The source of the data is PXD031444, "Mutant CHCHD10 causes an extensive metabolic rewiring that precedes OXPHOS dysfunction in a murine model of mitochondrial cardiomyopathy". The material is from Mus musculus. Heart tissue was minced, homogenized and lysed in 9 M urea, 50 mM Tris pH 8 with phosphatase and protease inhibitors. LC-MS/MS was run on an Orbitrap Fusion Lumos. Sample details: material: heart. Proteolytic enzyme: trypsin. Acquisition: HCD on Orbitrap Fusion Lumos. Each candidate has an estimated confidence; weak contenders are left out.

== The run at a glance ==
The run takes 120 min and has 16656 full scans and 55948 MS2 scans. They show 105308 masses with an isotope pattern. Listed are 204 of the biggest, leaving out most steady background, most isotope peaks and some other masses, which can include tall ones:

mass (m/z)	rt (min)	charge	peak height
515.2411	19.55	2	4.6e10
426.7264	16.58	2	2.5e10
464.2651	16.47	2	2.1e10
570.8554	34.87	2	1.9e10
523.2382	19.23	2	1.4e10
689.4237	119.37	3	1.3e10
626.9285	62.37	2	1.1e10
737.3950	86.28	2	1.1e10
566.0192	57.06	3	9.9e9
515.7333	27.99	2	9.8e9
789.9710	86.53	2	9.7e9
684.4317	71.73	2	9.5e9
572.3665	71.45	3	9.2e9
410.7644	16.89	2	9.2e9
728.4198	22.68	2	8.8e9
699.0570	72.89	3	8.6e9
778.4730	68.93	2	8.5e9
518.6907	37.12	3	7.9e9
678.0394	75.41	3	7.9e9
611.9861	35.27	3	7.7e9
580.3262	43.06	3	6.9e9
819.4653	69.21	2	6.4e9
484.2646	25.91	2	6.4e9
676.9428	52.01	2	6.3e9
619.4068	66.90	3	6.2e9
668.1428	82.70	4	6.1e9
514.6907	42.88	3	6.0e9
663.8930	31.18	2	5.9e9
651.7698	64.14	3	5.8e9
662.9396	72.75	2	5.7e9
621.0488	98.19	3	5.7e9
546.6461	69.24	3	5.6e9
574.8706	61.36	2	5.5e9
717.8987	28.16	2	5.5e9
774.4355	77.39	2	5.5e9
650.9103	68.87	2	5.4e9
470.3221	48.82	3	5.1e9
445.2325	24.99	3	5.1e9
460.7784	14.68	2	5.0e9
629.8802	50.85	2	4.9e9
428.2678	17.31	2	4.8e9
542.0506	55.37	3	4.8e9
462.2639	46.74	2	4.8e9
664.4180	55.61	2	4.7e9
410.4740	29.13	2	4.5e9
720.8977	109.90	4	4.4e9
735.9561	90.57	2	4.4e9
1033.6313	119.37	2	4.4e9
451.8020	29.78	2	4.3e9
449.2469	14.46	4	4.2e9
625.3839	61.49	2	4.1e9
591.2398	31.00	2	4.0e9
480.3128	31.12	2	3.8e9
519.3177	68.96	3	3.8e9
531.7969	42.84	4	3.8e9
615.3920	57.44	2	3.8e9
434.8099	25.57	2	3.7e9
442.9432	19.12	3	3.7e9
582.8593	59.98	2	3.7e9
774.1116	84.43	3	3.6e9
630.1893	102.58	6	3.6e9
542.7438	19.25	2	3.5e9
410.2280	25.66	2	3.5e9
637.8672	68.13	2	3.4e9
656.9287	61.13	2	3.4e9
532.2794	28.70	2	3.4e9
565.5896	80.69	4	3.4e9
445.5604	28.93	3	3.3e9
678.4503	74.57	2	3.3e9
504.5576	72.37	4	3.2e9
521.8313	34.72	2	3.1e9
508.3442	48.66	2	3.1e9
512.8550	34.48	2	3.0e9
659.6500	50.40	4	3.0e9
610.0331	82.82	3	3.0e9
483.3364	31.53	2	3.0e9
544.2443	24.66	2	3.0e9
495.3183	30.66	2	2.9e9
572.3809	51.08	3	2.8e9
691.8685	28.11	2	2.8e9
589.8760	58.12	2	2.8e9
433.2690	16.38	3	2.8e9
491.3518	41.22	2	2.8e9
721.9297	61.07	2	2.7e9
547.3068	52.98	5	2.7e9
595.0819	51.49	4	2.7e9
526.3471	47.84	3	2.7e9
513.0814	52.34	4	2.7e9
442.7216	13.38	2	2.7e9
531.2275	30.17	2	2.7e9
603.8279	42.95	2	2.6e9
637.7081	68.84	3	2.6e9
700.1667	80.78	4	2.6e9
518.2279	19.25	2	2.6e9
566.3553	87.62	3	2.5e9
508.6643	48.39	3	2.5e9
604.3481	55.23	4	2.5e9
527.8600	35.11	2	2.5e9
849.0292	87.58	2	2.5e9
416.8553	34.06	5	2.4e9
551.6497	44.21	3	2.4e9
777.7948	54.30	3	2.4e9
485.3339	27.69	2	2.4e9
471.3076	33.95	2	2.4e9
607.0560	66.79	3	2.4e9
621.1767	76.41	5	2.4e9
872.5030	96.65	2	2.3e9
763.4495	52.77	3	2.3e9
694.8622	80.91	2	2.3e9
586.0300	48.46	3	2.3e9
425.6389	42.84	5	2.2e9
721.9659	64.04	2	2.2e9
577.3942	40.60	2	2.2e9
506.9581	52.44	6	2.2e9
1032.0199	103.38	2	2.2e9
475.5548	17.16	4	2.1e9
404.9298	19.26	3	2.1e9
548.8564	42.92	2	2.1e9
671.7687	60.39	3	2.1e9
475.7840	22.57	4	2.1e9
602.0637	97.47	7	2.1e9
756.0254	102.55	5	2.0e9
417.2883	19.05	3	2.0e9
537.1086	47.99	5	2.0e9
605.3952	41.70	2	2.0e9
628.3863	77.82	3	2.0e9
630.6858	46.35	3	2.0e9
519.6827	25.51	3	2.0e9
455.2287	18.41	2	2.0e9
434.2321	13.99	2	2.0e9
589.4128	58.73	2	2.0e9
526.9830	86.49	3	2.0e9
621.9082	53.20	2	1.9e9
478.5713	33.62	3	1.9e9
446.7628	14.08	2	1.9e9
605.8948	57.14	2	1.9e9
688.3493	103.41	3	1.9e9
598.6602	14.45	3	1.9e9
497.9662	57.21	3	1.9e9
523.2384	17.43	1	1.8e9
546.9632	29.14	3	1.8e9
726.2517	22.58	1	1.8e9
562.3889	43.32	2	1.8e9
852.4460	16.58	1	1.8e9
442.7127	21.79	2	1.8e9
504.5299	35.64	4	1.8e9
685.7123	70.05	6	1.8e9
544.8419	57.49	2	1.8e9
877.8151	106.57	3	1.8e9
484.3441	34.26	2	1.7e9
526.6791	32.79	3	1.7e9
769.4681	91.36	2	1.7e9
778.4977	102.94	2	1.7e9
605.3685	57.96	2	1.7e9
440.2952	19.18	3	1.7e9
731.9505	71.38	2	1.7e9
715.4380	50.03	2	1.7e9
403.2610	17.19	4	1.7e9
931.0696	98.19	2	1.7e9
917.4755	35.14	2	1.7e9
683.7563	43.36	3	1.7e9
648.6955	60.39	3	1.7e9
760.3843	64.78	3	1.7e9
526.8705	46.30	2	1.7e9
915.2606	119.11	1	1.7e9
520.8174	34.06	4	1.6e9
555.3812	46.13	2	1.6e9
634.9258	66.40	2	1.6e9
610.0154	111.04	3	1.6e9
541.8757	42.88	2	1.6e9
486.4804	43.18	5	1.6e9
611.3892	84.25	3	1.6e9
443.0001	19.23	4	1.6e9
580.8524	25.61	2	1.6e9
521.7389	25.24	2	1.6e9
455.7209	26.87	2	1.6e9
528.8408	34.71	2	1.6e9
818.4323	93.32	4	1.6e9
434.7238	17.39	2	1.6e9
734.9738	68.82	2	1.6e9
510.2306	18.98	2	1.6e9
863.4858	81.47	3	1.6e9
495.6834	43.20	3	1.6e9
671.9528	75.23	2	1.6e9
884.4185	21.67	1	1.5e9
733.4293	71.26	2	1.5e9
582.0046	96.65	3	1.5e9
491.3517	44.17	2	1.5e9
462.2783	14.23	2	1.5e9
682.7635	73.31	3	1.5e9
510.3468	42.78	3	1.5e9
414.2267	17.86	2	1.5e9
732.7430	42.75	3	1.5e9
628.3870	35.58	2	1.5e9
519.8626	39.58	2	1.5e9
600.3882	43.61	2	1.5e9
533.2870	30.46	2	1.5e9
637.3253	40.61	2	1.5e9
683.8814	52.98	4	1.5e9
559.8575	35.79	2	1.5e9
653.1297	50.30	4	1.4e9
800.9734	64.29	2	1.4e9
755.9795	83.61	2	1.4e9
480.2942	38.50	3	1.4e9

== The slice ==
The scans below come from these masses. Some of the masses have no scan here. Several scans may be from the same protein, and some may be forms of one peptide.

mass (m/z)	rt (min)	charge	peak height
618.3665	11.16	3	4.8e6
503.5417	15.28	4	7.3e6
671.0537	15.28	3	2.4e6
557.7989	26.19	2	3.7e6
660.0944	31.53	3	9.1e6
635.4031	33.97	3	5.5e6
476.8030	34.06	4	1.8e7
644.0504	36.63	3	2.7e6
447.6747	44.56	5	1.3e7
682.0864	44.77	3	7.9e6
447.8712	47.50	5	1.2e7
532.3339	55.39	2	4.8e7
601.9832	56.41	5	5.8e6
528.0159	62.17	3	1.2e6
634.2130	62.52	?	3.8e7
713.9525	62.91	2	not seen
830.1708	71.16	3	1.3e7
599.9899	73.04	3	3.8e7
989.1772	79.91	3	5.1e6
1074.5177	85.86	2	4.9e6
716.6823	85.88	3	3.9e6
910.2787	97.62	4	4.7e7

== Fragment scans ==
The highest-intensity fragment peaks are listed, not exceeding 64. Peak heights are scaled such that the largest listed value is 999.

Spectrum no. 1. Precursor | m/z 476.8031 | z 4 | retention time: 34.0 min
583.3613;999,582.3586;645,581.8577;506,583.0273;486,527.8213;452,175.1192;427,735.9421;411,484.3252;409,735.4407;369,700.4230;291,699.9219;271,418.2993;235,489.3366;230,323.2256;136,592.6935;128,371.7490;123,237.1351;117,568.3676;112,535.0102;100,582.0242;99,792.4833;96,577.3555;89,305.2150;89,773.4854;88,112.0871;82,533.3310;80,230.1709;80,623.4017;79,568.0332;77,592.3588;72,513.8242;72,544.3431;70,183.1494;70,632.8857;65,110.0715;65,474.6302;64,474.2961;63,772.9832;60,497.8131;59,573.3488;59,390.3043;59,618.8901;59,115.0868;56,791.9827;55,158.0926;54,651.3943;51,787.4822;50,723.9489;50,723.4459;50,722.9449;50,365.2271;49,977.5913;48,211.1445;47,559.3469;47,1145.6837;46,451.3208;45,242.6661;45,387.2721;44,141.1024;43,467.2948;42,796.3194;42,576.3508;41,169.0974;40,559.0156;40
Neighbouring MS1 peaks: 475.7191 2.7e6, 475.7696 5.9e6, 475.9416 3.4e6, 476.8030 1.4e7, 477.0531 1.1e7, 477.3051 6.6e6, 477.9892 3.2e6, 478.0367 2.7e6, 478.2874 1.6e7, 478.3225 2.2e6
Possible peptides:
  [TMTpro]-IAPRPASGPIRPIVR | 99%
Protein: Large ribosomal subunit protein eL13 (Rpl13, P47963)
Peak assignments:
583.3613;999 [none],582.3586;645 [y11 2+ iso1],581.8577;506 [y11 2+],583.0273;486 [none],527.8213;452 [b8 2+],175.1192;427 [y1],735.9421;411 [y14-NH3 2+ iso1],484.3252;409 [y4],735.4407;369 [y14-NH3 2+],700.4230;291 [y13-NH3 2+ iso1],699.9219;271 [y13-NH3 2+],418.2993;235 [b1],489.3366;230 [b2],323.2256;136 [none],592.6935;128 [none],371.7490;123 [b4 2+],237.1351;117 [none],568.3676;112 [none],535.0102;100 [none],582.0242;99 [none],792.4833;96 [none],577.3555;89 [none],305.2150;89 [tag ion],773.4854;88 [none],112.0871;82 [imm. R-NH3],533.3310;80 [y10 2+],230.1709;80 [none],623.4017;79 [y5-NH3],568.0332;77 [none],592.3588;72 [none],513.8242;72 [none],544.3431;70 [b13 3+],183.1494;70 [int PI-CO],632.8857;65 [b10 2+],110.0715;65 [none],474.6302;64 [b11 3+ iso1],474.2961;63 [b11 3+],772.9832;60 [none],497.8131;59 [y9 2+],573.3488;59 [y11-NH3 2+],390.3043;59 [a1],618.8901;59 [none],115.0868;56 [none],791.9827;55 [none],158.0926;54 [y1-NH3],651.3943;51 [y12-NH3 2+],787.4822;50 [none],723.9489;50 [none],723.4459;50 [none],722.9449;50 [none],365.2271;49 [none],977.5913;48 [y9-NH3],211.1445;47 [int PI],559.3469;47 [none],1145.6837;46 [y11-NH3],451.3208;45 [none],242.6661;45 [y4 2+],387.2721;44 [y3],141.1024;43 [int AP-CO],467.2948;42 [y4-NH3],796.3194;42 [none],576.3508;41 [b9 2+],169.0974;40 [int AP],559.0156;40 [none]

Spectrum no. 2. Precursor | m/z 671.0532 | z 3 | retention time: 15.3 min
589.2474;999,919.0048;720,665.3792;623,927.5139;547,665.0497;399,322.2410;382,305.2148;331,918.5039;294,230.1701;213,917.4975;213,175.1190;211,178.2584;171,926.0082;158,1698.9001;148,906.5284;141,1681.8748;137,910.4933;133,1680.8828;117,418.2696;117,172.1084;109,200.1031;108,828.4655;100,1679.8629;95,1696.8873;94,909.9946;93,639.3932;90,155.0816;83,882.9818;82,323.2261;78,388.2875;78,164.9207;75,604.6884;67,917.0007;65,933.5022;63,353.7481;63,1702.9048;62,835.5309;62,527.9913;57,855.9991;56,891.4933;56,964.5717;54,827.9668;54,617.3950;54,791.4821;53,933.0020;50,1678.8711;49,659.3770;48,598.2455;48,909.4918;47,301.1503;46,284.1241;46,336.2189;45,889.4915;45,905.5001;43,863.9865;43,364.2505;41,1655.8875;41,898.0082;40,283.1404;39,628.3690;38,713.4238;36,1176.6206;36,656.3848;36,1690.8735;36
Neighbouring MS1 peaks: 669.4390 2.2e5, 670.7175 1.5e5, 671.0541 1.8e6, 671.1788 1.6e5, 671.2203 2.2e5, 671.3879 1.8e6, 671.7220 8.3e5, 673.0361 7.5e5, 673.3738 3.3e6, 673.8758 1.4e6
Possible peptides:
  QATENAK[TMTpro]EEVK[TMTpro]R | 99%
Protein: Elongation factor 1-gamma (Eef1g, Q9D8N0)
Peak assignments:
589.2474;999 [none],919.0048;720 [none],665.3792;623 [precursor-NH3 3+],927.5139;547 [none],665.0497;399 [precursor-H2O 3+],322.2410;382 [none],305.2148;331 [tag ion],918.5039;294 [none],230.1701;213 [none],917.4975;213 [none],175.1190;211 [y1],178.2584;171 [none],926.0082;158 [none],1698.9001;148 [none],906.5284;141 [y10 2+],1681.8748;137 [none],910.4933;133 [none],1680.8828;117 [none],418.2696;117 [y4 2+],172.1084;109 [a2],200.1031;108 [b2],828.4655;100 [none],1679.8629;95 [none],1696.8873;94 [none],909.9946;93 [none],639.3932;90 [none],155.0816;83 [none],882.9818;82 [none],323.2261;78 [none],388.2875;78 [none],164.9207;75 [none],604.6884;67 [y10 3+],917.0007;65 [none],933.5022;63 [none],353.7481;63 [y3 2+],1702.9048;62 [none],835.5309;62 [y4],527.9913;57 [none],855.9991;56 [y9 2+],891.4933;56 [none],964.5717;54 [y5],827.9668;54 [none],617.3950;54 [none],791.4821;53 [y8 2+],933.0020;50 [none],1678.8711;49 [none],659.3770;48 [none],598.2455;48 [b6-NH3],909.4918;47 [none],301.1503;46 [b3],284.1241;46 [b3-NH3],336.2189;45 [none],889.4915;45 [none],905.5001;43 [none],863.9865;43 [none],364.2505;41 [none],1655.8875;41 [none],898.0082;40 [y10-NH3 2+],283.1404;39 [b3-H2O],628.3690;38 [y11 3+],713.4238;36 [none],1176.6206;36 [b8],656.3848;36 [none],1690.8735;36 [none]

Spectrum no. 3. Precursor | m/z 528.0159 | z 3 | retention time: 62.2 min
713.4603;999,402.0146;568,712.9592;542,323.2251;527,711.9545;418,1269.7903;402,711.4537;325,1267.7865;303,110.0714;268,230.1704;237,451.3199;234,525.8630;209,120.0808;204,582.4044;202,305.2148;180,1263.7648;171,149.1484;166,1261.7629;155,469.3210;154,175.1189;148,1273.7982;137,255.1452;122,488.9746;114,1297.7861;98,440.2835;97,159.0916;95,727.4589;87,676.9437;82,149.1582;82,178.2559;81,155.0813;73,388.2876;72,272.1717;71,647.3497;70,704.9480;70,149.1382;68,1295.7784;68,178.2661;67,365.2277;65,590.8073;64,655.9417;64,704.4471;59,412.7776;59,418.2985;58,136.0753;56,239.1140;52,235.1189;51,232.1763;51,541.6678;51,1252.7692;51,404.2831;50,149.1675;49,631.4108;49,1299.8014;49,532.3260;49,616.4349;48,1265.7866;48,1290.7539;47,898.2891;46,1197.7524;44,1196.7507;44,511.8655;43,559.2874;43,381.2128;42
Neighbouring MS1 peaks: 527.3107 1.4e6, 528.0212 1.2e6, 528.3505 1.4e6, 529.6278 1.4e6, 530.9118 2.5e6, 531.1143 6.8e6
Possible peptides:
  [TMTpro]-SK[TMTpro]LILFPR | 90%
Protein: Large ribosomal subunit protein eL13 (Rpl13, P47963)
Peak assignments:
713.4603;999 [none],402.0146;568 [none],712.9592;542 [none],323.2251;527 [none],711.9545;418 [none],1269.7903;402 [none],711.4537;325 [none],1267.7865;303 [none],110.0714;268 [none],230.1704;237 [none],451.3199;234 [none],525.8630;209 [b4 2+],120.0808;204 [imm. F],582.4044;202 [b5 2+],305.2148;180 [tag ion],1263.7648;171 [none],149.1484;166 [none],1261.7629;155 [none],469.3210;154 [b3 2+],175.1189;148 [y1],1273.7982;137 [none],255.1452;122 [y2-NH3],488.9746;114 [none],1297.7861;98 [none],440.2835;97 [none],159.0916;95 [none],727.4589;87 [none],676.9437;82 [none],149.1582;82 [none],178.2559;81 [none],155.0813;73 [none],388.2876;72 [none],272.1717;71 [y2],647.3497;70 [none],704.9480;70 [none],149.1382;68 [none],1295.7784;68 [none],178.2661;67 [none],365.2277;65 [none],590.8073;64 [none],655.9417;64 [b6 2+],704.4471;59 [none],412.7776;59 [b2 2+],418.2985;58 [none],136.0753;56 [none],239.1140;52 [none],235.1189;51 [none],232.1763;51 [none],541.6678;51 [none],1252.7692;51 [none],404.2831;50 [none],149.1675;49 [none],631.4108;49 [none],1299.8014;49 [none],532.3260;49 [y4],616.4349;48 [none],1265.7866;48 [none],1290.7539;47 [none],898.2891;46 [none],1197.7524;44 [none],1196.7507;44 [none],511.8655;43 [none],559.2874;43 [none],381.2128;42 [none]

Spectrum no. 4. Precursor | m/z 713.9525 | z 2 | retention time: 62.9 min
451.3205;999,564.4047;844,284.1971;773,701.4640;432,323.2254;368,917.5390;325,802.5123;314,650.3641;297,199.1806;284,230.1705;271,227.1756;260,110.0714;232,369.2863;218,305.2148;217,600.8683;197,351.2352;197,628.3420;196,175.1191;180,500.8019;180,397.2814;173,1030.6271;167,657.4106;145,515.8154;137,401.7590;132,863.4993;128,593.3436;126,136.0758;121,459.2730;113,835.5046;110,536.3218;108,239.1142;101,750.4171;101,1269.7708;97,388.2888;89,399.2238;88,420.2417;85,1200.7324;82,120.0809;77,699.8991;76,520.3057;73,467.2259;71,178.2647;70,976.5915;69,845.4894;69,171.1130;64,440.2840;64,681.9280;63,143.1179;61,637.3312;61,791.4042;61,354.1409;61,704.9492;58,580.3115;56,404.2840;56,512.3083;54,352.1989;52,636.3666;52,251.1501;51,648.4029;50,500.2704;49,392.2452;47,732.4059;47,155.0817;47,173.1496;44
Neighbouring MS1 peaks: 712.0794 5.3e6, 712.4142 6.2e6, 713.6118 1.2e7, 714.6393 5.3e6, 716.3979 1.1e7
Possible peptides:
  ILGLLDTHLK[TMTpro] | 99%
Protein: Elongation factor 1-gamma (Eef1g, Q9D8N0)
Peak assignments:
451.3205;999 [y1],564.4047;844 [y2],284.1971;773 [b3],701.4640;432 [y3],323.2254;368 [none],917.5390;325 [y5],802.5123;314 [y4],650.3641;297 [none],199.1806;284 [a2],230.1705;271 [none],227.1756;260 [b2],110.0714;232 [imm. H],369.2863;218 [a4],305.2148;217 [tag ion],600.8683;197 [y8 2+],351.2352;197 [none],628.3420;196 [none],175.1191;180 [none],500.8019;180 [none],397.2814;173 [b4],1030.6271;167 [y6],657.4106;145 [y9 2+],515.8154;137 [y6 2+],401.7590;132 [none],863.4993;128 [b8],593.3436;126 [none],136.0758;121 [none],459.2730;113 [y5 2+],835.5046;110 [a8],536.3218;108 [none],239.1142;101 [int TH],750.4171;101 [none],1269.7708;97 [none],388.2888;89 [none],399.2238;88 [int GLLD],420.2417;85 [none],1200.7324;82 [y8],120.0809;77 [none],699.8991;76 [none],520.3057;73 [none],467.2259;71 [int LDTH],178.2647;70 [none],976.5915;69 [b9],845.4894;69 [b8-H2O],171.1130;64 [int LG],440.2840;64 [none],681.9280;63 [none],143.1179;61 [int LG-CO],637.3312;61 [none],791.4042;61 [none],354.1409;61 [int DTH],704.9492;58 [precursor-H2O 2+],580.3115;56 [none],404.2840;56 [none],512.3083;54 [none],352.1989;52 [int THL],636.3666;52 [none],251.1501;51 [int HL],648.4029;50 [y9-H2O 2+],500.2704;49 [none],392.2452;47 [none],732.4059;47 [none],155.0817;47 [none],173.1496;44 [none]

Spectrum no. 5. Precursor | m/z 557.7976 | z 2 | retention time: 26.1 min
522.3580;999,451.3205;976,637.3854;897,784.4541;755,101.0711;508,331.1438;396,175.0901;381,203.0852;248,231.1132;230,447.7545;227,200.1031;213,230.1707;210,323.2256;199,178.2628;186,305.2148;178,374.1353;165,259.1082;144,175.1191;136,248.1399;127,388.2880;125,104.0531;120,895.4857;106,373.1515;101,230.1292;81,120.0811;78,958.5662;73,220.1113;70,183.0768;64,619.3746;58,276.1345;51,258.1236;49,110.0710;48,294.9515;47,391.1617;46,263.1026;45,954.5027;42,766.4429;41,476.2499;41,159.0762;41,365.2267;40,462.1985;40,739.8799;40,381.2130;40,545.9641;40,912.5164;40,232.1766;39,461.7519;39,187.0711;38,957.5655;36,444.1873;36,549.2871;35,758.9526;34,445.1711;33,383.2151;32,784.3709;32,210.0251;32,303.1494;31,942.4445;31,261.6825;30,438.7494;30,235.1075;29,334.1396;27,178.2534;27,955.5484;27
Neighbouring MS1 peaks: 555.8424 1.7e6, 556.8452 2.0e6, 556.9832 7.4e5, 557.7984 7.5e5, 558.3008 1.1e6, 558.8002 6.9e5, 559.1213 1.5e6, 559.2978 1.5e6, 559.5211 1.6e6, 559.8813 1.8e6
Possible peptides:
  MAQFDAK[TMTpro] | 98%
Protein: Elongation factor 1-gamma (Eef1g, Q9D8N0)
Peak assignments:
522.3580;999 [y2],451.3205;976 [y1],637.3854;897 [y3],784.4541;755 [y4],101.0711;508 [imm. Q],331.1438;396 [b3],175.0901;381 [a2],203.0852;248 [b2],231.1132;230 [none],447.7545;227 [y5-H2O 2+],200.1031;213 [int AQ],230.1707;210 [none],323.2256;199 [none],178.2628;186 [none],305.2148;178 [tag ion],374.1353;165 [none],259.1082;144 [none],175.1191;136 [none],248.1399;127 [int QF-CO],388.2880;125 [none],104.0531;120 [imm. M],895.4857;106 [y5-NH3],373.1515;101 [none],230.1292;81 [none],120.0811;78 [imm. F],958.5662;73 [none],220.1113;70 [none],183.0768;64 [none],619.3746;58 [y3-H2O],276.1345;51 [int QF],258.1236;49 [none],110.0710;48 [none],294.9515;47 [none],391.1617;46 [int QFD],263.1026;45 [int FD],954.5027;42 [none],766.4429;41 [y4-H2O],476.2499;41 [none],159.0762;41 [int DA-CO],365.2267;40 [none],462.1985;40 [int AQFD],739.8799;40 [none],381.2130;40 [none],545.9641;40 [none],912.5164;40 [y5],232.1766;39 [none],461.7519;39 [none],187.0711;38 [int DA],957.5655;36 [none],444.1873;36 [none],549.2871;35 [precursor-NH3 2+],758.9526;34 [none],445.1711;33 [none],383.2151;32 [none],784.3709;32 [none],210.0251;32 [none],303.1494;31 [a3],942.4445;31 [none],261.6825;30 [none],438.7494;30 [none],235.1075;29 [int FD-CO],334.1396;27 [int FDA],178.2534;27 [none],955.5484;27 [none]

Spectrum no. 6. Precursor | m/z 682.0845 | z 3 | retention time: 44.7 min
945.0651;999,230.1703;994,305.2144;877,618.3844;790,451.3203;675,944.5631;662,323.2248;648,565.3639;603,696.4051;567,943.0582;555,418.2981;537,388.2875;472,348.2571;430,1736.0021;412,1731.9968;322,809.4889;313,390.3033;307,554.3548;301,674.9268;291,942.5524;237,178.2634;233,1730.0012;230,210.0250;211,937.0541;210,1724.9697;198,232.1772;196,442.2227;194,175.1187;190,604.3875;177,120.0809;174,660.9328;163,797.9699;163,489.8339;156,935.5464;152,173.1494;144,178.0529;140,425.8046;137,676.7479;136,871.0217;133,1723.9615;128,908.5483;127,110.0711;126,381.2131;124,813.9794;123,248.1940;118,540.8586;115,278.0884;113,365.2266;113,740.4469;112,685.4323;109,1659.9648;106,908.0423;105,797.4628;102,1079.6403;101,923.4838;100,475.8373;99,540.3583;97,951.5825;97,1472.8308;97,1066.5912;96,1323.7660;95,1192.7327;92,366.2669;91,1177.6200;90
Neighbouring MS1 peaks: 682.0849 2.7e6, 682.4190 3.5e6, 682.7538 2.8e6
Possible peptides:
  [TMTpro]-IK[TMTpro]QEQLMNK[TMTpro] | 99%
Protein: Small ribosomal subunit protein uS15m (Mrps15, Q9DC71)
Peak assignments:
945.0651;999 [none],230.1703;994 [none],305.2144;877 [tag ion],618.3844;790 [b5 2+],451.3203;675 [y1],944.5631;662 [none],323.2248;648 [none],565.3639;603 [y2],696.4051;567 [y3],943.0582;555 [none],418.2981;537 [b1],388.2875;472 [none],348.2571;430 [none],1736.0021;412 [none],1731.9968;322 [none],809.4889;313 [y4],390.3033;307 [a1],554.3548;301 [b4 2+],674.9268;291 [b6 2+],942.5524;237 [none],178.2634;233 [none],1730.0012;230 [none],210.0250;211 [none],937.0541;210 [none],1724.9697;198 [none],232.1772;196 [none],442.2227;194 [none],175.1187;190 [none],604.3875;177 [none],120.0809;174 [none],660.9328;163 [none],797.9699;163 [b8 2+ iso1],489.8339;156 [b3 2+],935.5464;152 [none],173.1494;144 [none],178.0529;140 [none],425.8046;137 [b2 2+],676.7479;136 [none],871.0217;133 [none],1723.9615;128 [none],908.5483;127 [none],110.0711;126 [none],381.2131;124 [none],813.9794;123 [y8 2+],248.1940;118 [none],540.8586;115 [none],278.0884;113 [none],365.2266;113 [none],740.4469;112 [b7 2+],685.4323;109 [none],1659.9648;106 [none],908.0423;105 [none],797.4628;102 [b8 2+],1079.6403;101 [none],923.4838;100 [none],475.8373;99 [none],540.3583;97 [none],951.5825;97 [none],1472.8308;97 [none],1066.5912;96 [y6],1323.7660;95 [none],1192.7327;92 [none],366.2669;91 [none],1177.6200;90 [y7-NH3]

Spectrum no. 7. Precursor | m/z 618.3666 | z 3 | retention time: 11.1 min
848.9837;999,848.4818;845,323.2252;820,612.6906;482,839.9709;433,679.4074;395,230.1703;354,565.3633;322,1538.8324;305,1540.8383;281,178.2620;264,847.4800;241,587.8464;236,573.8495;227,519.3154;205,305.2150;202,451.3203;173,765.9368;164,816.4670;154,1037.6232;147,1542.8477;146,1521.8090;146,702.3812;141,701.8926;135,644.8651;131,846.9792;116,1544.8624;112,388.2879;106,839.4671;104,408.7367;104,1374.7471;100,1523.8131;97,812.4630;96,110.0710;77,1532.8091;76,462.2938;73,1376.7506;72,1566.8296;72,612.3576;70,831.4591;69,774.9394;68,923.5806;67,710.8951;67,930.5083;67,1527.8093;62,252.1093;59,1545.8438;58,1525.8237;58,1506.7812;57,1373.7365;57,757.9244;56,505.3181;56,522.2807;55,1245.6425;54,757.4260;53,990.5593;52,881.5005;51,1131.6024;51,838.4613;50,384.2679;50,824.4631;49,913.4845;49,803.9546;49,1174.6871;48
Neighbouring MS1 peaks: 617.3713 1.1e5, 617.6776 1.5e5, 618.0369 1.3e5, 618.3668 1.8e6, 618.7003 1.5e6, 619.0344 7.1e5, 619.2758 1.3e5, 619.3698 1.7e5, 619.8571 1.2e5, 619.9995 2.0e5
Possible peptides:
  [TMTpro]-SRMHNIPVYK[TMTpro] | 70%
  something else | 30%
Protein: Large ribosomal subunit protein mL49 (Mrpl49, Q9CQ40), if the peptide is right
Peak assignments:
848.9837;999 [none],848.4818;845 [none],323.2252;820 [none],612.6906;482 [precursor-NH3 3+],839.9709;433 [none],679.4074;395 [none],230.1703;354 [none],565.3633;322 [none],1538.8324;305 [none],1540.8383;281 [none],178.2620;264 [none],847.4800;241 [none],587.8464;236 [y7 2+],573.8495;227 [none],519.3154;205 [y6 2+],305.2150;202 [tag ion],451.3203;173 [y1],765.9368;164 [none],816.4670;154 [none],1037.6232;147 [y6],1542.8477;146 [none],1521.8090;146 [none],702.3812;141 [none],701.8926;135 [b9 2+],644.8651;131 [y8-NH3 2+],846.9792;116 [none],1544.8624;112 [none],388.2879;106 [none],839.4671;104 [none],408.7367;104 [none],1374.7471;100 [none],1523.8131;97 [none],812.4630;96 [none],110.0710;77 [imm. H],1532.8091;76 [none],462.2938;73 [y5 2+],1376.7506;72 [none],1566.8296;72 [none],612.3576;70 [precursor-H2O 3+],831.4591;69 [none],774.9394;68 [none],923.5806;67 [y5],710.8951;67 [none],930.5083;67 [none],1527.8093;62 [none],252.1093;59 [none],1545.8438;58 [none],1525.8237;58 [none],1506.7812;57 [none],1373.7365;57 [none],757.9244;56 [none],505.3181;56 [none],522.2807;55 [b6 2+],1245.6425;54 [none],757.4260;53 [none],990.5593;52 [none],881.5005;51 [none],1131.6024;51 [none],838.4613;50 [none],384.2679;50 [none],824.4631;49 [none],913.4845;49 [none],803.9546;49 [none],1174.6871;48 [y7]

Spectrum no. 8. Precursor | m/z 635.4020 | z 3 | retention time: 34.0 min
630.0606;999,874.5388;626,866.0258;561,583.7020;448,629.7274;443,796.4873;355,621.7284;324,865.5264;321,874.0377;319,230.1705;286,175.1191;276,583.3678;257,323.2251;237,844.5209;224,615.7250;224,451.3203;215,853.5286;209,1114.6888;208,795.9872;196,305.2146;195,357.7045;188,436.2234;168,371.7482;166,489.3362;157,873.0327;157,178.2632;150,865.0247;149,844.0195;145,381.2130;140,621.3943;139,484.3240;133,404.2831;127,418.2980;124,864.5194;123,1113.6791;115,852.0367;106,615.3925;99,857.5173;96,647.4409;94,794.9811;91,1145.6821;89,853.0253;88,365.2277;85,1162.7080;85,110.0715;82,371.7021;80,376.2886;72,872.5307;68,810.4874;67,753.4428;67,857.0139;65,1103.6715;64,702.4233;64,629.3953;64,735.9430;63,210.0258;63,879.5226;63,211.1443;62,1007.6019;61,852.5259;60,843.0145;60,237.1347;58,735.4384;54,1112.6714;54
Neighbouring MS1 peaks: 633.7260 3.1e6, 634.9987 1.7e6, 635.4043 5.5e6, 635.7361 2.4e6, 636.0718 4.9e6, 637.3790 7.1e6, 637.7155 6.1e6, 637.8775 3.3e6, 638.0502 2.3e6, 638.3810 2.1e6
Same neutral mass as scan 1, at another charge and at about the same time. The peaks in common include scan 1's b1, b2, b4 2+, y1 and y4.
Possible peptides:
  [TMTpro]-IAPRPASGPIRPIVR | 90%
Protein: Large ribosomal subunit protein eL13 (Rpl13, P47963)
Peak assignments:
630.0606;999 [none],874.5388;626 [none],866.0258;561 [none],583.7020;448 [none],629.7274;443 [precursor-NH3 3+],796.4873;355 [none],621.7284;324 [none],865.5264;321 [none],874.0377;319 [none],230.1705;286 [none],175.1191;276 [y1],583.3678;257 [none],323.2251;237 [none],844.5209;224 [none],615.7250;224 [none],451.3203;215 [none],853.5286;209 [none],1114.6888;208 [none],795.9872;196 [none],305.2146;195 [tag ion],357.7045;188 [none],436.2234;168 [none],371.7482;166 [b4 2+],489.3362;157 [b2],873.0327;157 [none],178.2632;150 [none],865.0247;149 [none],844.0195;145 [none],381.2130;140 [none],621.3943;139 [none],484.3240;133 [y4],404.2831;127 [none],418.2980;124 [b1],864.5194;123 [none],1113.6791;115 [none],852.0367;106 [none],615.3925;99 [none],857.5173;96 [none],647.4409;94 [none],794.9811;91 [none],1145.6821;89 [y11-NH3],853.0253;88 [none],365.2277;85 [none],1162.7080;85 [y11],110.0715;82 [none],371.7021;80 [none],376.2886;72 [none],872.5307;68 [none],810.4874;67 [none],753.4428;67 [none],857.0139;65 [none],1103.6715;64 [none],702.4233;64 [b11-NH3 2+],629.3953;64 [precursor-H2O 3+],735.9430;63 [y14-NH3 2+ iso1],210.0258;63 [none],879.5226;63 [none],211.1443;62 [none],1007.6019;61 [none],852.5259;60 [none],843.0145;60 [none],237.1347;58 [none],735.4384;54 [y14-NH3 2+],1112.6714;54 [none]

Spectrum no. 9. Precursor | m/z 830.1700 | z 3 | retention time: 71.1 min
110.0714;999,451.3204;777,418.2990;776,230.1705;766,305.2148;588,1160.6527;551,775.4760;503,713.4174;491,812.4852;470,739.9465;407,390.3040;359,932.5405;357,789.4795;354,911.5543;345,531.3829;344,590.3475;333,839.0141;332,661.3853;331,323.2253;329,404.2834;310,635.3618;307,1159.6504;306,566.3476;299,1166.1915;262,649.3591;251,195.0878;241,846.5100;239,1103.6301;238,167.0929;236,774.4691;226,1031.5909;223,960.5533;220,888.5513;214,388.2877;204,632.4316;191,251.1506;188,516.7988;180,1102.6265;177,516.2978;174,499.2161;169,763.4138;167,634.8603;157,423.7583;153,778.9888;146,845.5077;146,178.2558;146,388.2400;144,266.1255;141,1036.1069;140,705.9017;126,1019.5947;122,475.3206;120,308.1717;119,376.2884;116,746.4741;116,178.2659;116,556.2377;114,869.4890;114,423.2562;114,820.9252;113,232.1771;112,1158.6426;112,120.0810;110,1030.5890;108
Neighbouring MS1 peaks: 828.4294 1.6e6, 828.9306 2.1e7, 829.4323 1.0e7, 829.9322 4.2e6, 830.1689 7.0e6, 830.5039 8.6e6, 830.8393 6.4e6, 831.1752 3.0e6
Possible peptides:
  [TMTpro]-ILTGGADK[TMTpro]NVVVFDK[TMTpro] | 99%
Protein: Pre-mRNA-processing factor 19 (Prpf19, Q99KP6)
Peak assignments:
110.0714;999 [none],451.3204;777 [y1],418.2990;776 [b1],230.1705;766 [none],305.2148;588 [tag ion],1160.6527;551 [none],775.4760;503 [none],713.4174;491 [y3],812.4852;470 [y4],739.9465;407 [b9 2+],390.3040;359 [a1],932.5405;357 [b7],789.4795;354 [b10 2+],911.5543;345 [y5],531.3829;344 [b2],590.3475;333 [none],839.0141;332 [b11 2+],661.3853;331 [none],323.2253;329 [none],404.2834;310 [none],635.3618;307 [none],1159.6504;306 [none],566.3476;299 [y2],1166.1915;262 [none],649.3591;251 [none],195.0878;241 [none],846.5100;239 [none],1103.6301;238 [none],167.0929;236 [none],774.4691;226 [none],1031.5909;223 [none],960.5533;220 [none],888.5513;214 [b12 2+],388.2877;204 [none],632.4316;191 [b3],251.1506;188 [none],516.7988;180 [none],1102.6265;177 [none],516.2978;174 [none],499.2161;169 [none],763.4138;167 [none],634.8603;157 [none],423.7583;153 [none],778.9888;146 [y8 2+],845.5077;146 [none],178.2558;146 [none],388.2400;144 [none],266.1255;141 [none],1036.1069;140 [y14 2+],705.9017;126 [none],1019.5947;122 [b14 2+],475.3206;120 [none],308.1717;119 [none],376.2884;116 [none],746.4741;116 [b5],178.2659;116 [none],556.2377;114 [none],869.4890;114 [none],423.2562;114 [none],820.9252;113 [none],232.1771;112 [none],1158.6426;112 [none],120.0810;110 [imm. F],1030.5890;108 [none]

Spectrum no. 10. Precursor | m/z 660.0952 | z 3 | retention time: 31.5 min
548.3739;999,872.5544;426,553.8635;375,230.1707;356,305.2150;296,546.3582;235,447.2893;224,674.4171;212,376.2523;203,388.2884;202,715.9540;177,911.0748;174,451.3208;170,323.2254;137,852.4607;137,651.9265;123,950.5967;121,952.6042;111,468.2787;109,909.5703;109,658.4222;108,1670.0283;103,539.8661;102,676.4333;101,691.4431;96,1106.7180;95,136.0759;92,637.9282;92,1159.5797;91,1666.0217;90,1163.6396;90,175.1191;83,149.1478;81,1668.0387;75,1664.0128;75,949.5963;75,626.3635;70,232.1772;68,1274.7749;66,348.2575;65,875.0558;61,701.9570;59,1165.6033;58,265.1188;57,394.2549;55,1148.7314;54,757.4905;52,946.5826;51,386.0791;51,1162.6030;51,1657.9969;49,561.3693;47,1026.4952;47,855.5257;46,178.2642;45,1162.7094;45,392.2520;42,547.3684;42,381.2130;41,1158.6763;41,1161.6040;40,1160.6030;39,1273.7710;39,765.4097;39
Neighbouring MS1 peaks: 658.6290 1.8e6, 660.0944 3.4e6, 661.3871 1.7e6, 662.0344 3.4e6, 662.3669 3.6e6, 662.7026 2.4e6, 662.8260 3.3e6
Possible peptides:
  [TMTpro]-AAVQK[TMTpro]PVQPK[TMTpro] | 99%
Protein: Small ribosomal subunit protein uS15m (Mrps15, Q9DC71)
Peak assignments:
548.3739;999 [y2],872.5544;426 [y5],553.8635;375 [b5 2+],230.1707;356 [none],305.2150;296 [tag ion],546.3582;235 [b3],447.2893;224 [b2],674.4171;212 [b4],376.2523;203 [b1],388.2884;202 [none],715.9540;177 [b8 2+],911.0748;174 [none],451.3208;170 [y1],323.2254;137 [none],852.4607;137 [none],651.9265;123 [b7 2+],950.5967;121 [none],952.6042;111 [none],468.2787;109 [none],909.5703;109 [none],658.4222;108 [y3-H2O],1670.0283;103 [none],539.8661;102 [none],676.4333;101 [y3],691.4431;96 [none],1106.7180;95 [b5],136.0759;92 [none],637.9282;92 [none],1159.5797;91 [none],1666.0217;90 [none],1163.6396;90 [none],175.1191;83 [none],149.1478;81 [none],1668.0387;75 [none],1664.0128;75 [none],949.5963;75 [none],626.3635;70 [none],232.1772;68 [none],1274.7749;66 [none],348.2575;65 [a1],875.0558;61 [none],701.9570;59 [none],1165.6033;58 [none],265.1188;57 [none],394.2549;55 [none],1148.7314;54 [none],757.4905;52 [y4-H2O],946.5826;51 [none],386.0791;51 [none],1162.6030;51 [none],1657.9969;49 [none],561.3693;47 [int QK[TMTpro]],1026.4952;47 [none],855.5257;46 [y5-NH3],178.2642;45 [none],1162.7094;45 [none],392.2520;42 [none],547.3684;42 [none],381.2130;41 [none],1158.6763;41 [none],1161.6040;40 [none],1160.6030;39 [none],1273.7710;39 [none],765.4097;39 [none]

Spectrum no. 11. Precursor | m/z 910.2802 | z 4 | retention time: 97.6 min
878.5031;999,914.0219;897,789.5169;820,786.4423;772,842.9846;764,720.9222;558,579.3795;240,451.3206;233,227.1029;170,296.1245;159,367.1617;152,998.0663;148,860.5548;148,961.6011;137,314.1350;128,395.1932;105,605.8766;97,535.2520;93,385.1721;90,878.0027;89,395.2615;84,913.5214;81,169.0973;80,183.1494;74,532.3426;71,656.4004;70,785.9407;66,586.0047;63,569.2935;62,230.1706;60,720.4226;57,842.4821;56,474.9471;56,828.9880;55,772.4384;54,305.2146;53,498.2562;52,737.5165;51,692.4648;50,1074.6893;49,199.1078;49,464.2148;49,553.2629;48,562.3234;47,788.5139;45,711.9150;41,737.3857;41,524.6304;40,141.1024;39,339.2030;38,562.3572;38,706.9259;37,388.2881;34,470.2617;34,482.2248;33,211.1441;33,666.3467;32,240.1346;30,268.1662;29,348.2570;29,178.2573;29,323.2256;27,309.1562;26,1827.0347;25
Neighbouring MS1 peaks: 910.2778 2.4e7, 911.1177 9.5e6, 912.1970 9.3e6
Possible peptides: no reliable match
Seems to contain ions of: [TMTpro]-K[TMTpro]GPTAFTEMLAAPAPESALAITAPIQK[TMTpro], charge 4, m/z 910.03; its peaks: y1 451.3206, y2 579.3795, y3 692.4648, y4 789.5169, y5 860.5548, y6 961.6011, y7 1074.6893, b12 1827.0347

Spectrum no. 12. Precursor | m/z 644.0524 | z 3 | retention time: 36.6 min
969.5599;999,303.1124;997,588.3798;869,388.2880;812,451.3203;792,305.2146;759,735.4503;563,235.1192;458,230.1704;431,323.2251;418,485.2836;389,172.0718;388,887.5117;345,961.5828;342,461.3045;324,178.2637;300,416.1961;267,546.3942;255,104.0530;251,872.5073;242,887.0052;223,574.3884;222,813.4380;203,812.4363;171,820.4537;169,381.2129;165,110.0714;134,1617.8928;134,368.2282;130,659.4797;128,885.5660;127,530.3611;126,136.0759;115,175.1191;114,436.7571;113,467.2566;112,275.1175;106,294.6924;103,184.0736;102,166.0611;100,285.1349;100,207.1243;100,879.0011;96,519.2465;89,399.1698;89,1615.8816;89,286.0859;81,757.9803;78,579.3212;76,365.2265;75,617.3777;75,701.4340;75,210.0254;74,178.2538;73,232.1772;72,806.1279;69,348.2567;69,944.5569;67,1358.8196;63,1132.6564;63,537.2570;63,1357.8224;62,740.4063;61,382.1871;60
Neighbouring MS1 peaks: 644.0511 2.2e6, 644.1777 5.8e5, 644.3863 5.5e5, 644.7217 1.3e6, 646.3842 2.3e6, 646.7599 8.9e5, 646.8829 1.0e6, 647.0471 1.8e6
Possible peptides:
  NGMILK[TMTpro]PHFHK[TMTpro] | 99%
Protein: Large ribosomal subunit protein eL13 (Rpl13, P47963)
Peak assignments:
969.5599;999 [y5],303.1124;997 [b3],588.3798;869 [y2],388.2880;812 [none],451.3203;792 [y1],305.2146;759 [tag ion],735.4503;563 [y3],235.1192;458 [int PH],230.1704;431 [none],323.2251;418 [none],485.2836;389 [y5 2+],172.0718;388 [b2],887.5117;345 [none],961.5828;342 [b6],461.3045;324 [none],178.2637;300 [none],416.1961;267 [b4],546.3942;255 [int LK[TMTpro]],104.0530;251 [imm. M],872.5073;242 [y4],887.0052;223 [none],574.3884;222 [none],813.4380;203 [none],812.4363;171 [none],820.4537;169 [none],381.2129;165 [none],110.0714;134 [imm. H],1617.8928;134 [none],368.2282;130 [y3 2+],659.4797;128 [int ILK[TMTpro]],885.5660;127 [none],530.3611;126 [int K[TMTpro]P],136.0759;115 [none],175.1191;114 [none],436.7571;113 [y4 2+],467.2566;112 [none],275.1175;106 [a3],294.6924;103 [y2 2+],184.0736;102 [none],166.0611;100 [none],285.1349;100 [int HF],207.1243;100 [int PH-CO],879.0011;96 [none],519.2465;89 [int PHFH],399.1698;89 [b4-NH3],1615.8816;89 [none],286.0859;81 [b3-NH3],757.9803;78 [y7 2+],579.3212;76 [none],365.2265;75 [none],617.3777;75 [none],701.4340;75 [y6 2+],210.0254;74 [none],178.2538;73 [none],232.1772;72 [none],806.1279;69 [none],348.2567;69 [none],944.5569;67 [b6-NH3],1358.8196;63 [none],1132.6564;63 [none],537.2570;63 [none],1357.8224;62 [none],740.4063;61 [none],382.1871;60 [int PHF]

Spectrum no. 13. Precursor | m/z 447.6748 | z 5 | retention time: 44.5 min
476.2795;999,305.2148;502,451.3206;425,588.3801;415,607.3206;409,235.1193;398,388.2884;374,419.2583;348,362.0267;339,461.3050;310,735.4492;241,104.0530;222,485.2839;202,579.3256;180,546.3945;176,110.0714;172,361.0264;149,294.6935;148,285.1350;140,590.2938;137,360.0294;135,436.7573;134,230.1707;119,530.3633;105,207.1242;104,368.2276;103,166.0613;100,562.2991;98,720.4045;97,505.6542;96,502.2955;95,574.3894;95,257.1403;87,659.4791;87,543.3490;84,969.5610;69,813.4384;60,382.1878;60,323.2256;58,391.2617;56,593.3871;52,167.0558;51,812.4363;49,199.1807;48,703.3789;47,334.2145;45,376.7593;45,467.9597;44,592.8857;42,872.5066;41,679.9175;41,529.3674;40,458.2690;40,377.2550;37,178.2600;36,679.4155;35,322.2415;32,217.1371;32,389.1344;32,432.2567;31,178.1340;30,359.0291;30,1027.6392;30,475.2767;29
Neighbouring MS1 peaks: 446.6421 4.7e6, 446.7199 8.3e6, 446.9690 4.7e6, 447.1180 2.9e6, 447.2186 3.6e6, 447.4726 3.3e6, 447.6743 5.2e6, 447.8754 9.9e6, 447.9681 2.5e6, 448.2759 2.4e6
Against scan 12, this peptide measures about 304.20 Da heavier. The peaks in common include scan 12's y2, y2 2+, y3, y3 2+, y4, y4 2+, y5 and y5 2+. Shifted by that mass: that scan's b2 to 476.2795, b3 to 607.3206, b4 to 720.4045.
Possible peptides:
  [TMTpro]-NGMILK[TMTpro]PHFHK[TMTpro] | 99%
Protein: Large ribosomal subunit protein eL13 (Rpl13, P47963)
Peak assignments:
476.2795;999 [b2],305.2148;502 [tag ion],451.3206;425 [y1],588.3801;415 [y2],607.3206;409 [b3],235.1193;398 [int PH],388.2884;374 [none],419.2583;348 [b1],362.0267;339 [none],461.3050;310 [none],735.4492;241 [y3],104.0530;222 [imm. M],485.2839;202 [y5 2+],579.3256;180 [a3],546.3945;176 [int LK[TMTpro]],110.0714;172 [imm. H],361.0264;149 [none],294.6935;148 [y2 2+],285.1350;140 [int HF],590.2938;137 [b3-NH3],360.0294;135 [none],436.7573;134 [y4 2+],230.1707;119 [none],530.3633;105 [int K[TMTpro]P],207.1242;104 [int PH-CO],368.2276;103 [y3 2+],166.0613;100 [none],562.2991;98 [none],720.4045;97 [b4],505.6542;96 [y7 3+],502.2955;95 [none],574.3894;95 [none],257.1403;87 [int HF-CO],659.4791;87 [int ILK[TMTpro]],543.3490;84 [y8 3+],969.5610;69 [y5],813.4384;60 [none],382.1878;60 [int PHF],323.2256;58 [none],391.2617;56 [a1],593.3871;52 [none],167.0558;51 [none],812.4363;49 [none],199.1807;48 [none],703.3789;47 [b4-NH3],334.2145;45 [none],376.7593;45 [none],467.9597;44 [y6 3+],592.8857;42 [none],872.5066;41 [y4],679.9175;41 [none],529.3674;40 [none],458.2690;40 [b2-H2O],377.2550;37 [none],178.2600;36 [none],679.4155;35 [none],322.2415;32 [none],217.1371;32 [none],389.1344;32 [none],432.2567;31 [none],178.1340;30 [none],359.0291;30 [none],1027.6392;30 [none],475.2767;29 [none]

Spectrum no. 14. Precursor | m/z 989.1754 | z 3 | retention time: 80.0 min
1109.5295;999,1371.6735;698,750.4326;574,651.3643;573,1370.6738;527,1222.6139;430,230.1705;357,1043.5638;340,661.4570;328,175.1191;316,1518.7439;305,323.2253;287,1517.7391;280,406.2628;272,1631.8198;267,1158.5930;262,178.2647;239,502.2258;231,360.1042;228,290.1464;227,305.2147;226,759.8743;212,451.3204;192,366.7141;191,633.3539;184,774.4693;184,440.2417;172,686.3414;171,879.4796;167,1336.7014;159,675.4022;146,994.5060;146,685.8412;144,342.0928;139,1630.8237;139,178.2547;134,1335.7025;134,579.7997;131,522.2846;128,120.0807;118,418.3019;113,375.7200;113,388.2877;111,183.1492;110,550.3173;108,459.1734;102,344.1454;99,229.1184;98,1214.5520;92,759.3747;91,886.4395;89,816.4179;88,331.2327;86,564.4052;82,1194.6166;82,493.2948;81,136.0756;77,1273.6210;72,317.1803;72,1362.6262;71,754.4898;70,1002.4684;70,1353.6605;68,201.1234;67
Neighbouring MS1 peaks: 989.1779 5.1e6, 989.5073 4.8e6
Possible peptides:
  [TMTpro]-TSGTVEDDLIIFPDDC[Carbamidomethyl]EFK[TMTpro]R | 99%
Protein: Proteasomal ubiquitin receptor ADRM1 (Adrm1, Q9JKV1)
Peak assignments:
1109.5295;999 [b8],1371.6735;698 [y8 iso1],750.4326;574 [b5],651.3643;573 [b4],1370.6738;527 [y8],1222.6139;430 [b9],230.1705;357 [none],1043.5638;340 [y5],661.4570;328 [none],175.1191;316 [y1],1518.7439;305 [y9 iso1],323.2253;287 [none],1517.7391;280 [y9],406.2628;272 [b1],1631.8198;267 [y10 iso1],1158.5930;262 [y6],178.2647;239 [none],502.2258;231 [none],360.1042;228 [int EDD],290.1464;227 [none],305.2147;226 [tag ion],759.8743;212 [none],451.3204;192 [none],366.7141;191 [none],633.3539;184 [b4-H2O],774.4693;184 [none],440.2417;172 [none],686.3414;171 [y8 2+ iso1],879.4796;167 [b6],1336.7014;159 [b10 iso1],675.4022;146 [none],994.5060;146 [b7],685.8412;144 [y8 2+],342.0928;139 [int EDD-H2O],1630.8237;139 [y10],178.2547;134 [none],1335.7025;134 [b10],579.7997;131 [y6 2+],522.2846;128 [y5 2+],120.0807;118 [imm. F],418.3019;113 [none],375.7200;113 [none],388.2877;111 [none],183.1492;110 [none],550.3173;108 [b3],459.1734;102 [int VEDD],344.1454;99 [int VED],229.1184;98 [int VE],1214.5520;92 [none],759.3747;91 [y9 2+],886.4395;89 [none],816.4179;88 [none],331.2327;86 [none],564.4052;82 [none],1194.6166;82 [a9],493.2948;81 [b2],136.0756;77 [none],1273.6210;72 [y7],317.1803;72 [none],1362.6262;71 [none],754.4898;70 [y3],1002.4684;70 [none],1353.6605;68 [none],201.1234;67 [int TV]

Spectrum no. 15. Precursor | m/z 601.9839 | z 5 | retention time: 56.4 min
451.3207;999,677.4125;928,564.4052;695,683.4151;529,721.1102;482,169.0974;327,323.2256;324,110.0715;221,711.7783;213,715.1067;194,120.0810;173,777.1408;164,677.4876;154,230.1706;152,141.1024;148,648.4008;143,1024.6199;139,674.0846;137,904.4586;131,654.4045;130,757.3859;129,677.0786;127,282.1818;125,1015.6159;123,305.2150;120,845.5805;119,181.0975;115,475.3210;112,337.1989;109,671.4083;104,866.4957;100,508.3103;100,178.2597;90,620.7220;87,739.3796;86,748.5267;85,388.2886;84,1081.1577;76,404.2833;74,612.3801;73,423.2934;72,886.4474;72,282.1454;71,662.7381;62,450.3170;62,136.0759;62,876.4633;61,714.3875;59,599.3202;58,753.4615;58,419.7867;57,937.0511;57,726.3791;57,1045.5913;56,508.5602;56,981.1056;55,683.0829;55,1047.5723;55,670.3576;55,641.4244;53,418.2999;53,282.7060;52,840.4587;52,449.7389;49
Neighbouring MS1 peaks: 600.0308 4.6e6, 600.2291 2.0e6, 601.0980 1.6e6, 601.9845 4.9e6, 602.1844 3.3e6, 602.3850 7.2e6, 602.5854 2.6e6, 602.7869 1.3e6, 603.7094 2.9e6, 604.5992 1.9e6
Possible peptides:
  [TMTpro]-VAHPIRPK[TMTpro]PPSATSIPAILK[TMTpro] | 99%
Protein: Pre-mRNA-processing factor 19 (Prpf19, Q99KP6)
Peak assignments:
451.3207;999 [y1],677.4125;928 [none],564.4052;695 [y2],683.4151;529 [b14 3+],721.1102;482 [b15 3+],169.0974;327 [int PA],323.2256;324 [none],110.0715;221 [imm. H],711.7783;213 [none],715.1067;194 [none],120.0810;173 [none],777.1408;164 [b17 3+],677.4876;154 [y3],230.1706;152 [none],141.1024;148 [int PA-CO],648.4008;143 [none],1024.6199;139 [b14 2+],674.0846;137 [none],904.4586;131 [none],654.4045;130 [b13 3+],757.3859;129 [none],677.0786;127 [none],282.1818;125 [int IPA],1015.6159;123 [b14-H2O 2+],305.2150;120 [tag ion],845.5805;119 [y5],181.0975;115 [none],475.3210;112 [b2],337.1989;109 [none],671.4083;104 [none],866.4957;100 [none],508.3103;100 [none],178.2597;90 [none],620.7220;87 [b12 3+],739.3796;86 [none],748.5267;85 [y4],388.2886;84 [none],1081.1577;76 [b15 2+],404.2833;74 [b1],612.3801;73 [b3],423.2934;72 [y5 2+],886.4474;72 [none],282.1454;71 [int PPS],662.7381;62 [none],450.3170;62 [none],136.0759;62 [none],876.4633;61 [none],714.3875;59 [none],599.3202;58 [none],753.4615;58 [b16 3+],419.7867;57 [none],937.0511;57 [none],726.3791;57 [none],1045.5913;56 [none],508.5602;56 [none],981.1056;55 [b13 2+],683.0829;55 [none],1047.5723;55 [none],670.3576;55 [none],641.4244;53 [none],418.2999;53 [none],282.7060;52 [y2 2+],840.4587;52 [none],449.7389;49 [none]

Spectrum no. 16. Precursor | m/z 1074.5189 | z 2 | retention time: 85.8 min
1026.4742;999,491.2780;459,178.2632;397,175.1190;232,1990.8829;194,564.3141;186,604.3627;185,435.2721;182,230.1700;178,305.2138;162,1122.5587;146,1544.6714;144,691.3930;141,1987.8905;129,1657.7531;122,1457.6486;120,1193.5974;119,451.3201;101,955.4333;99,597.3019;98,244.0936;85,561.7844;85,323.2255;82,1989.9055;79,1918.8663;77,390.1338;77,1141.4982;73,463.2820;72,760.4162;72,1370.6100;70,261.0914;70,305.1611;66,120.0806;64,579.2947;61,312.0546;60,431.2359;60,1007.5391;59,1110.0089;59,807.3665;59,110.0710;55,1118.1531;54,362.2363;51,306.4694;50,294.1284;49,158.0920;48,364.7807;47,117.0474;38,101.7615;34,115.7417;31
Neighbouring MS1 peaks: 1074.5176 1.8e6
Possible peptides:
  [TMTpro]-GEISSTQDAMMEEIFR | 99%
Protein: Bleomycin hydrolase (Blmh, Q8R016)
Peak assignments:
1026.4742;999 [y8],491.2780;459 [b2],178.2632;397 [none],175.1190;232 [y1],1990.8829;194 [none],564.3141;186 [y4],604.3627;185 [b3],435.2721;182 [y3],230.1700;178 [none],305.2138;162 [tag ion],1122.5587;146 [b8],1544.6714;144 [y13],691.3930;141 [b4],1987.8905;129 [none],1657.7531;122 [y14],1457.6486;120 [y12],1193.5974;119 [b9],451.3201;101 [none],955.4333;99 [y7],597.3019;98 [none],244.0936;85 [int QD],561.7844;85 [none],323.2255;82 [none],1989.9055;79 [none],1918.8663;77 [none],390.1338;77 [int MEE],1141.4982;73 [y9],463.2820;72 [a2],760.4162;72 [b5-H2O],1370.6100;70 [y11],261.0914;70 [int ME],305.1611;66 [y2-NH3],120.0806;64 [imm. F],579.2947;61 [none],312.0546;60 [none],431.2359;60 [none],1007.5391;59 [b7],1110.0089;59 [none],807.3665;59 [y6-NH3],110.0710;55 [none],1118.1531;54 [none],362.2363;51 [b1],306.4694;50 [none],294.1284;49 [none],158.0920;48 [y1-NH3],364.7807;47 [none],117.0474;38 [none],101.7615;34 [none],115.7417;31 [none]

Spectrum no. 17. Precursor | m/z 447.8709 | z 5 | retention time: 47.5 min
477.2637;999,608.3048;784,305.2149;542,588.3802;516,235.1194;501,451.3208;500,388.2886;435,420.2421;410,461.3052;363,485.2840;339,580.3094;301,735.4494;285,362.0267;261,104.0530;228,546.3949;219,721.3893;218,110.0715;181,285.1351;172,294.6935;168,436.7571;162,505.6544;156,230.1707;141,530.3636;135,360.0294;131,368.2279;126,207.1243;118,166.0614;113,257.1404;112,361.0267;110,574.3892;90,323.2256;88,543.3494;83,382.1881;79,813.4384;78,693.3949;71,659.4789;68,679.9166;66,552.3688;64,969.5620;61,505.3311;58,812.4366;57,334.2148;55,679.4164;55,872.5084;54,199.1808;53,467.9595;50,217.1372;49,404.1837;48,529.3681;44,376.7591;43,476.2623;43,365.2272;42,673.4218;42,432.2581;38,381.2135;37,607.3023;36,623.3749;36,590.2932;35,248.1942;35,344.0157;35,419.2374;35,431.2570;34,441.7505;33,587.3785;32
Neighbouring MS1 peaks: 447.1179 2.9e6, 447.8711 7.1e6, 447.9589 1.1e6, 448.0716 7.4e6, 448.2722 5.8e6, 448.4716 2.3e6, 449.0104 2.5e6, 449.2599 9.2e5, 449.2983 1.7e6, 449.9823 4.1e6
Relative to scan 13, this peptide measures about 0.98 Da heavier. The peaks in common include that scan's y3 2+, y4, y4 2+, y5, y5 2+, y6 3+, y7 3+ and y8 3+. Shifted by that mass: that scan's b1 to 420.2421, b2 to 477.2637, b3 to 608.3048, b4 to 721.3893.
Possible peptides:
  [TMTpro]-N[Deamidated]GMILK[TMTpro]PHFHK[TMTpro] | 99%
Protein: Large ribosomal subunit protein eL13 (Rpl13, P47963)
Peak assignments:
477.2637;999 [b2],608.3048;784 [b3],305.2149;542 [tag ion],588.3802;516 [y2],235.1194;501 [int PH],451.3208;500 [y1],388.2886;435 [none],420.2421;410 [b1],461.3052;363 [none],485.2840;339 [y5 2+],580.3094;301 [a3],735.4494;285 [y3],362.0267;261 [none],104.0530;228 [imm. M],546.3949;219 [int LK[TMTpro]],721.3893;218 [b4],110.0715;181 [imm. H],285.1351;172 [int HF],294.6935;168 [y2 2+],436.7571;162 [y4 2+],505.6544;156 [y7 3+],230.1707;141 [none],530.3636;135 [int K[TMTpro]P],360.0294;131 [none],368.2279;126 [y3 2+],207.1243;118 [int PH-CO],166.0614;113 [none],257.1404;112 [int HF-CO],361.0267;110 [none],574.3892;90 [none],323.2256;88 [none],543.3494;83 [y8 3+],382.1881;79 [int PHF],813.4384;78 [none],693.3949;71 [a4],659.4789;68 [int ILK[TMTpro]],679.9166;66 [none],552.3688;64 [none],969.5620;61 [y5],505.3311;58 [none],812.4366;57 [none],334.2148;55 [none],679.4164;55 [none],872.5084;54 [y4],199.1808;53 [none],467.9595;50 [y6 3+],217.1372;49 [none],404.1837;48 [none],529.3681;44 [none],376.7591;43 [none],476.2623;43 [none],365.2272;42 [none],673.4218;42 [none],432.2581;38 [none],381.2135;37 [none],607.3023;36 [none],623.3749;36 [none],590.2932;35 [b3-H2O],248.1942;35 [none],344.0157;35 [none],419.2374;35 [none],431.2570;34 [none],441.7505;33 [none],587.3785;32 [none]

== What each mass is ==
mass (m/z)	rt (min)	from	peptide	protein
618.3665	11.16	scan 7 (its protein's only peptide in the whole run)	[TMTpro]-SRMHNIPVYK[TMTpro] (uncertain)	Mrpl49, if the peptide is right (rests on one peptide)
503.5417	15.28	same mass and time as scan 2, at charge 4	QATENAK[TMTpro]EEVK[TMTpro]R	Eef1g
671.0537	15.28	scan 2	QATENAK[TMTpro]EEVK[TMTpro]R	Eef1g
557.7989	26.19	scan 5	MAQFDAK[TMTpro]	Eef1g
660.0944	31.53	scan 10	[TMTpro]-AAVQK[TMTpro]PVQPK[TMTpro]	Mrps15
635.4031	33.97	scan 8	[TMTpro]-IAPRPASGPIRPIVR	Rpl13
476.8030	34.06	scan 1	[TMTpro]-IAPRPASGPIRPIVR	Rpl13
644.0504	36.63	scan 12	NGMILK[TMTpro]PHFHK[TMTpro]	Rpl13
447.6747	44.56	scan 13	[TMTpro]-NGMILK[TMTpro]PHFHK[TMTpro]	Rpl13
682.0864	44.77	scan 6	[TMTpro]-IK[TMTpro]QEQLMNK[TMTpro]	Mrps15
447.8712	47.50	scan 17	[TMTpro]-N[Deamidated]GMILK[TMTpro]PHFHK[TMTpro]	Rpl13
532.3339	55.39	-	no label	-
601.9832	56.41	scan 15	[TMTpro]-VAHPIRPK[TMTpro]PPSATSIPAILK[TMTpro]	Prpf19
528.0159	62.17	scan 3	[TMTpro]-SK[TMTpro]LILFPR	Rpl13
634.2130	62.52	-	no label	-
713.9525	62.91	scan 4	ILGLLDTHLK[TMTpro]	Eef1g
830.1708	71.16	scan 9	[TMTpro]-ILTGGADK[TMTpro]NVVVFDK[TMTpro]	Prpf19
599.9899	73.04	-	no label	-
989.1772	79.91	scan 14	[TMTpro]-TSGTVEDDLIIFPDDC[Carbamidomethyl]EFK[TMTpro]R	Adrm1
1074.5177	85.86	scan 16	[TMTpro]-GEISSTQDAMMEEIFR	Blmh
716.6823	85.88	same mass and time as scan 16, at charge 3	[TMTpro]-GEISSTQDAMMEEIFR	Blmh
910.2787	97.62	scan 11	no label	-

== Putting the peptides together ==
- Scans 1, 3, 8, 12, 13 and 17: 3 peptides of Large ribosomal subunit protein eL13 (Rpl13, P47963). These scans cover residues 6-16, 46-60 and 122-129 of its 211 residues.
- Scans 2, 4 and 5: 3 peptides of Elongation factor 1-gamma (Eef1g, Q9D8N0). These scans cover residues 126-147 and 213-219 of its 437 residues.
- Scans 6 and 10: 2 peptides of Small ribosomal subunit protein uS15m (Mrps15, Q9DC71). These scans cover residues 53-62 and 107-115 of its 258 residues.
- Scans 9 and 15: 2 peptides of Pre-mRNA-processing factor 19 (Prpf19, Q99KP6). These scans cover residues 57-76 and 237-251 of its 504 residues.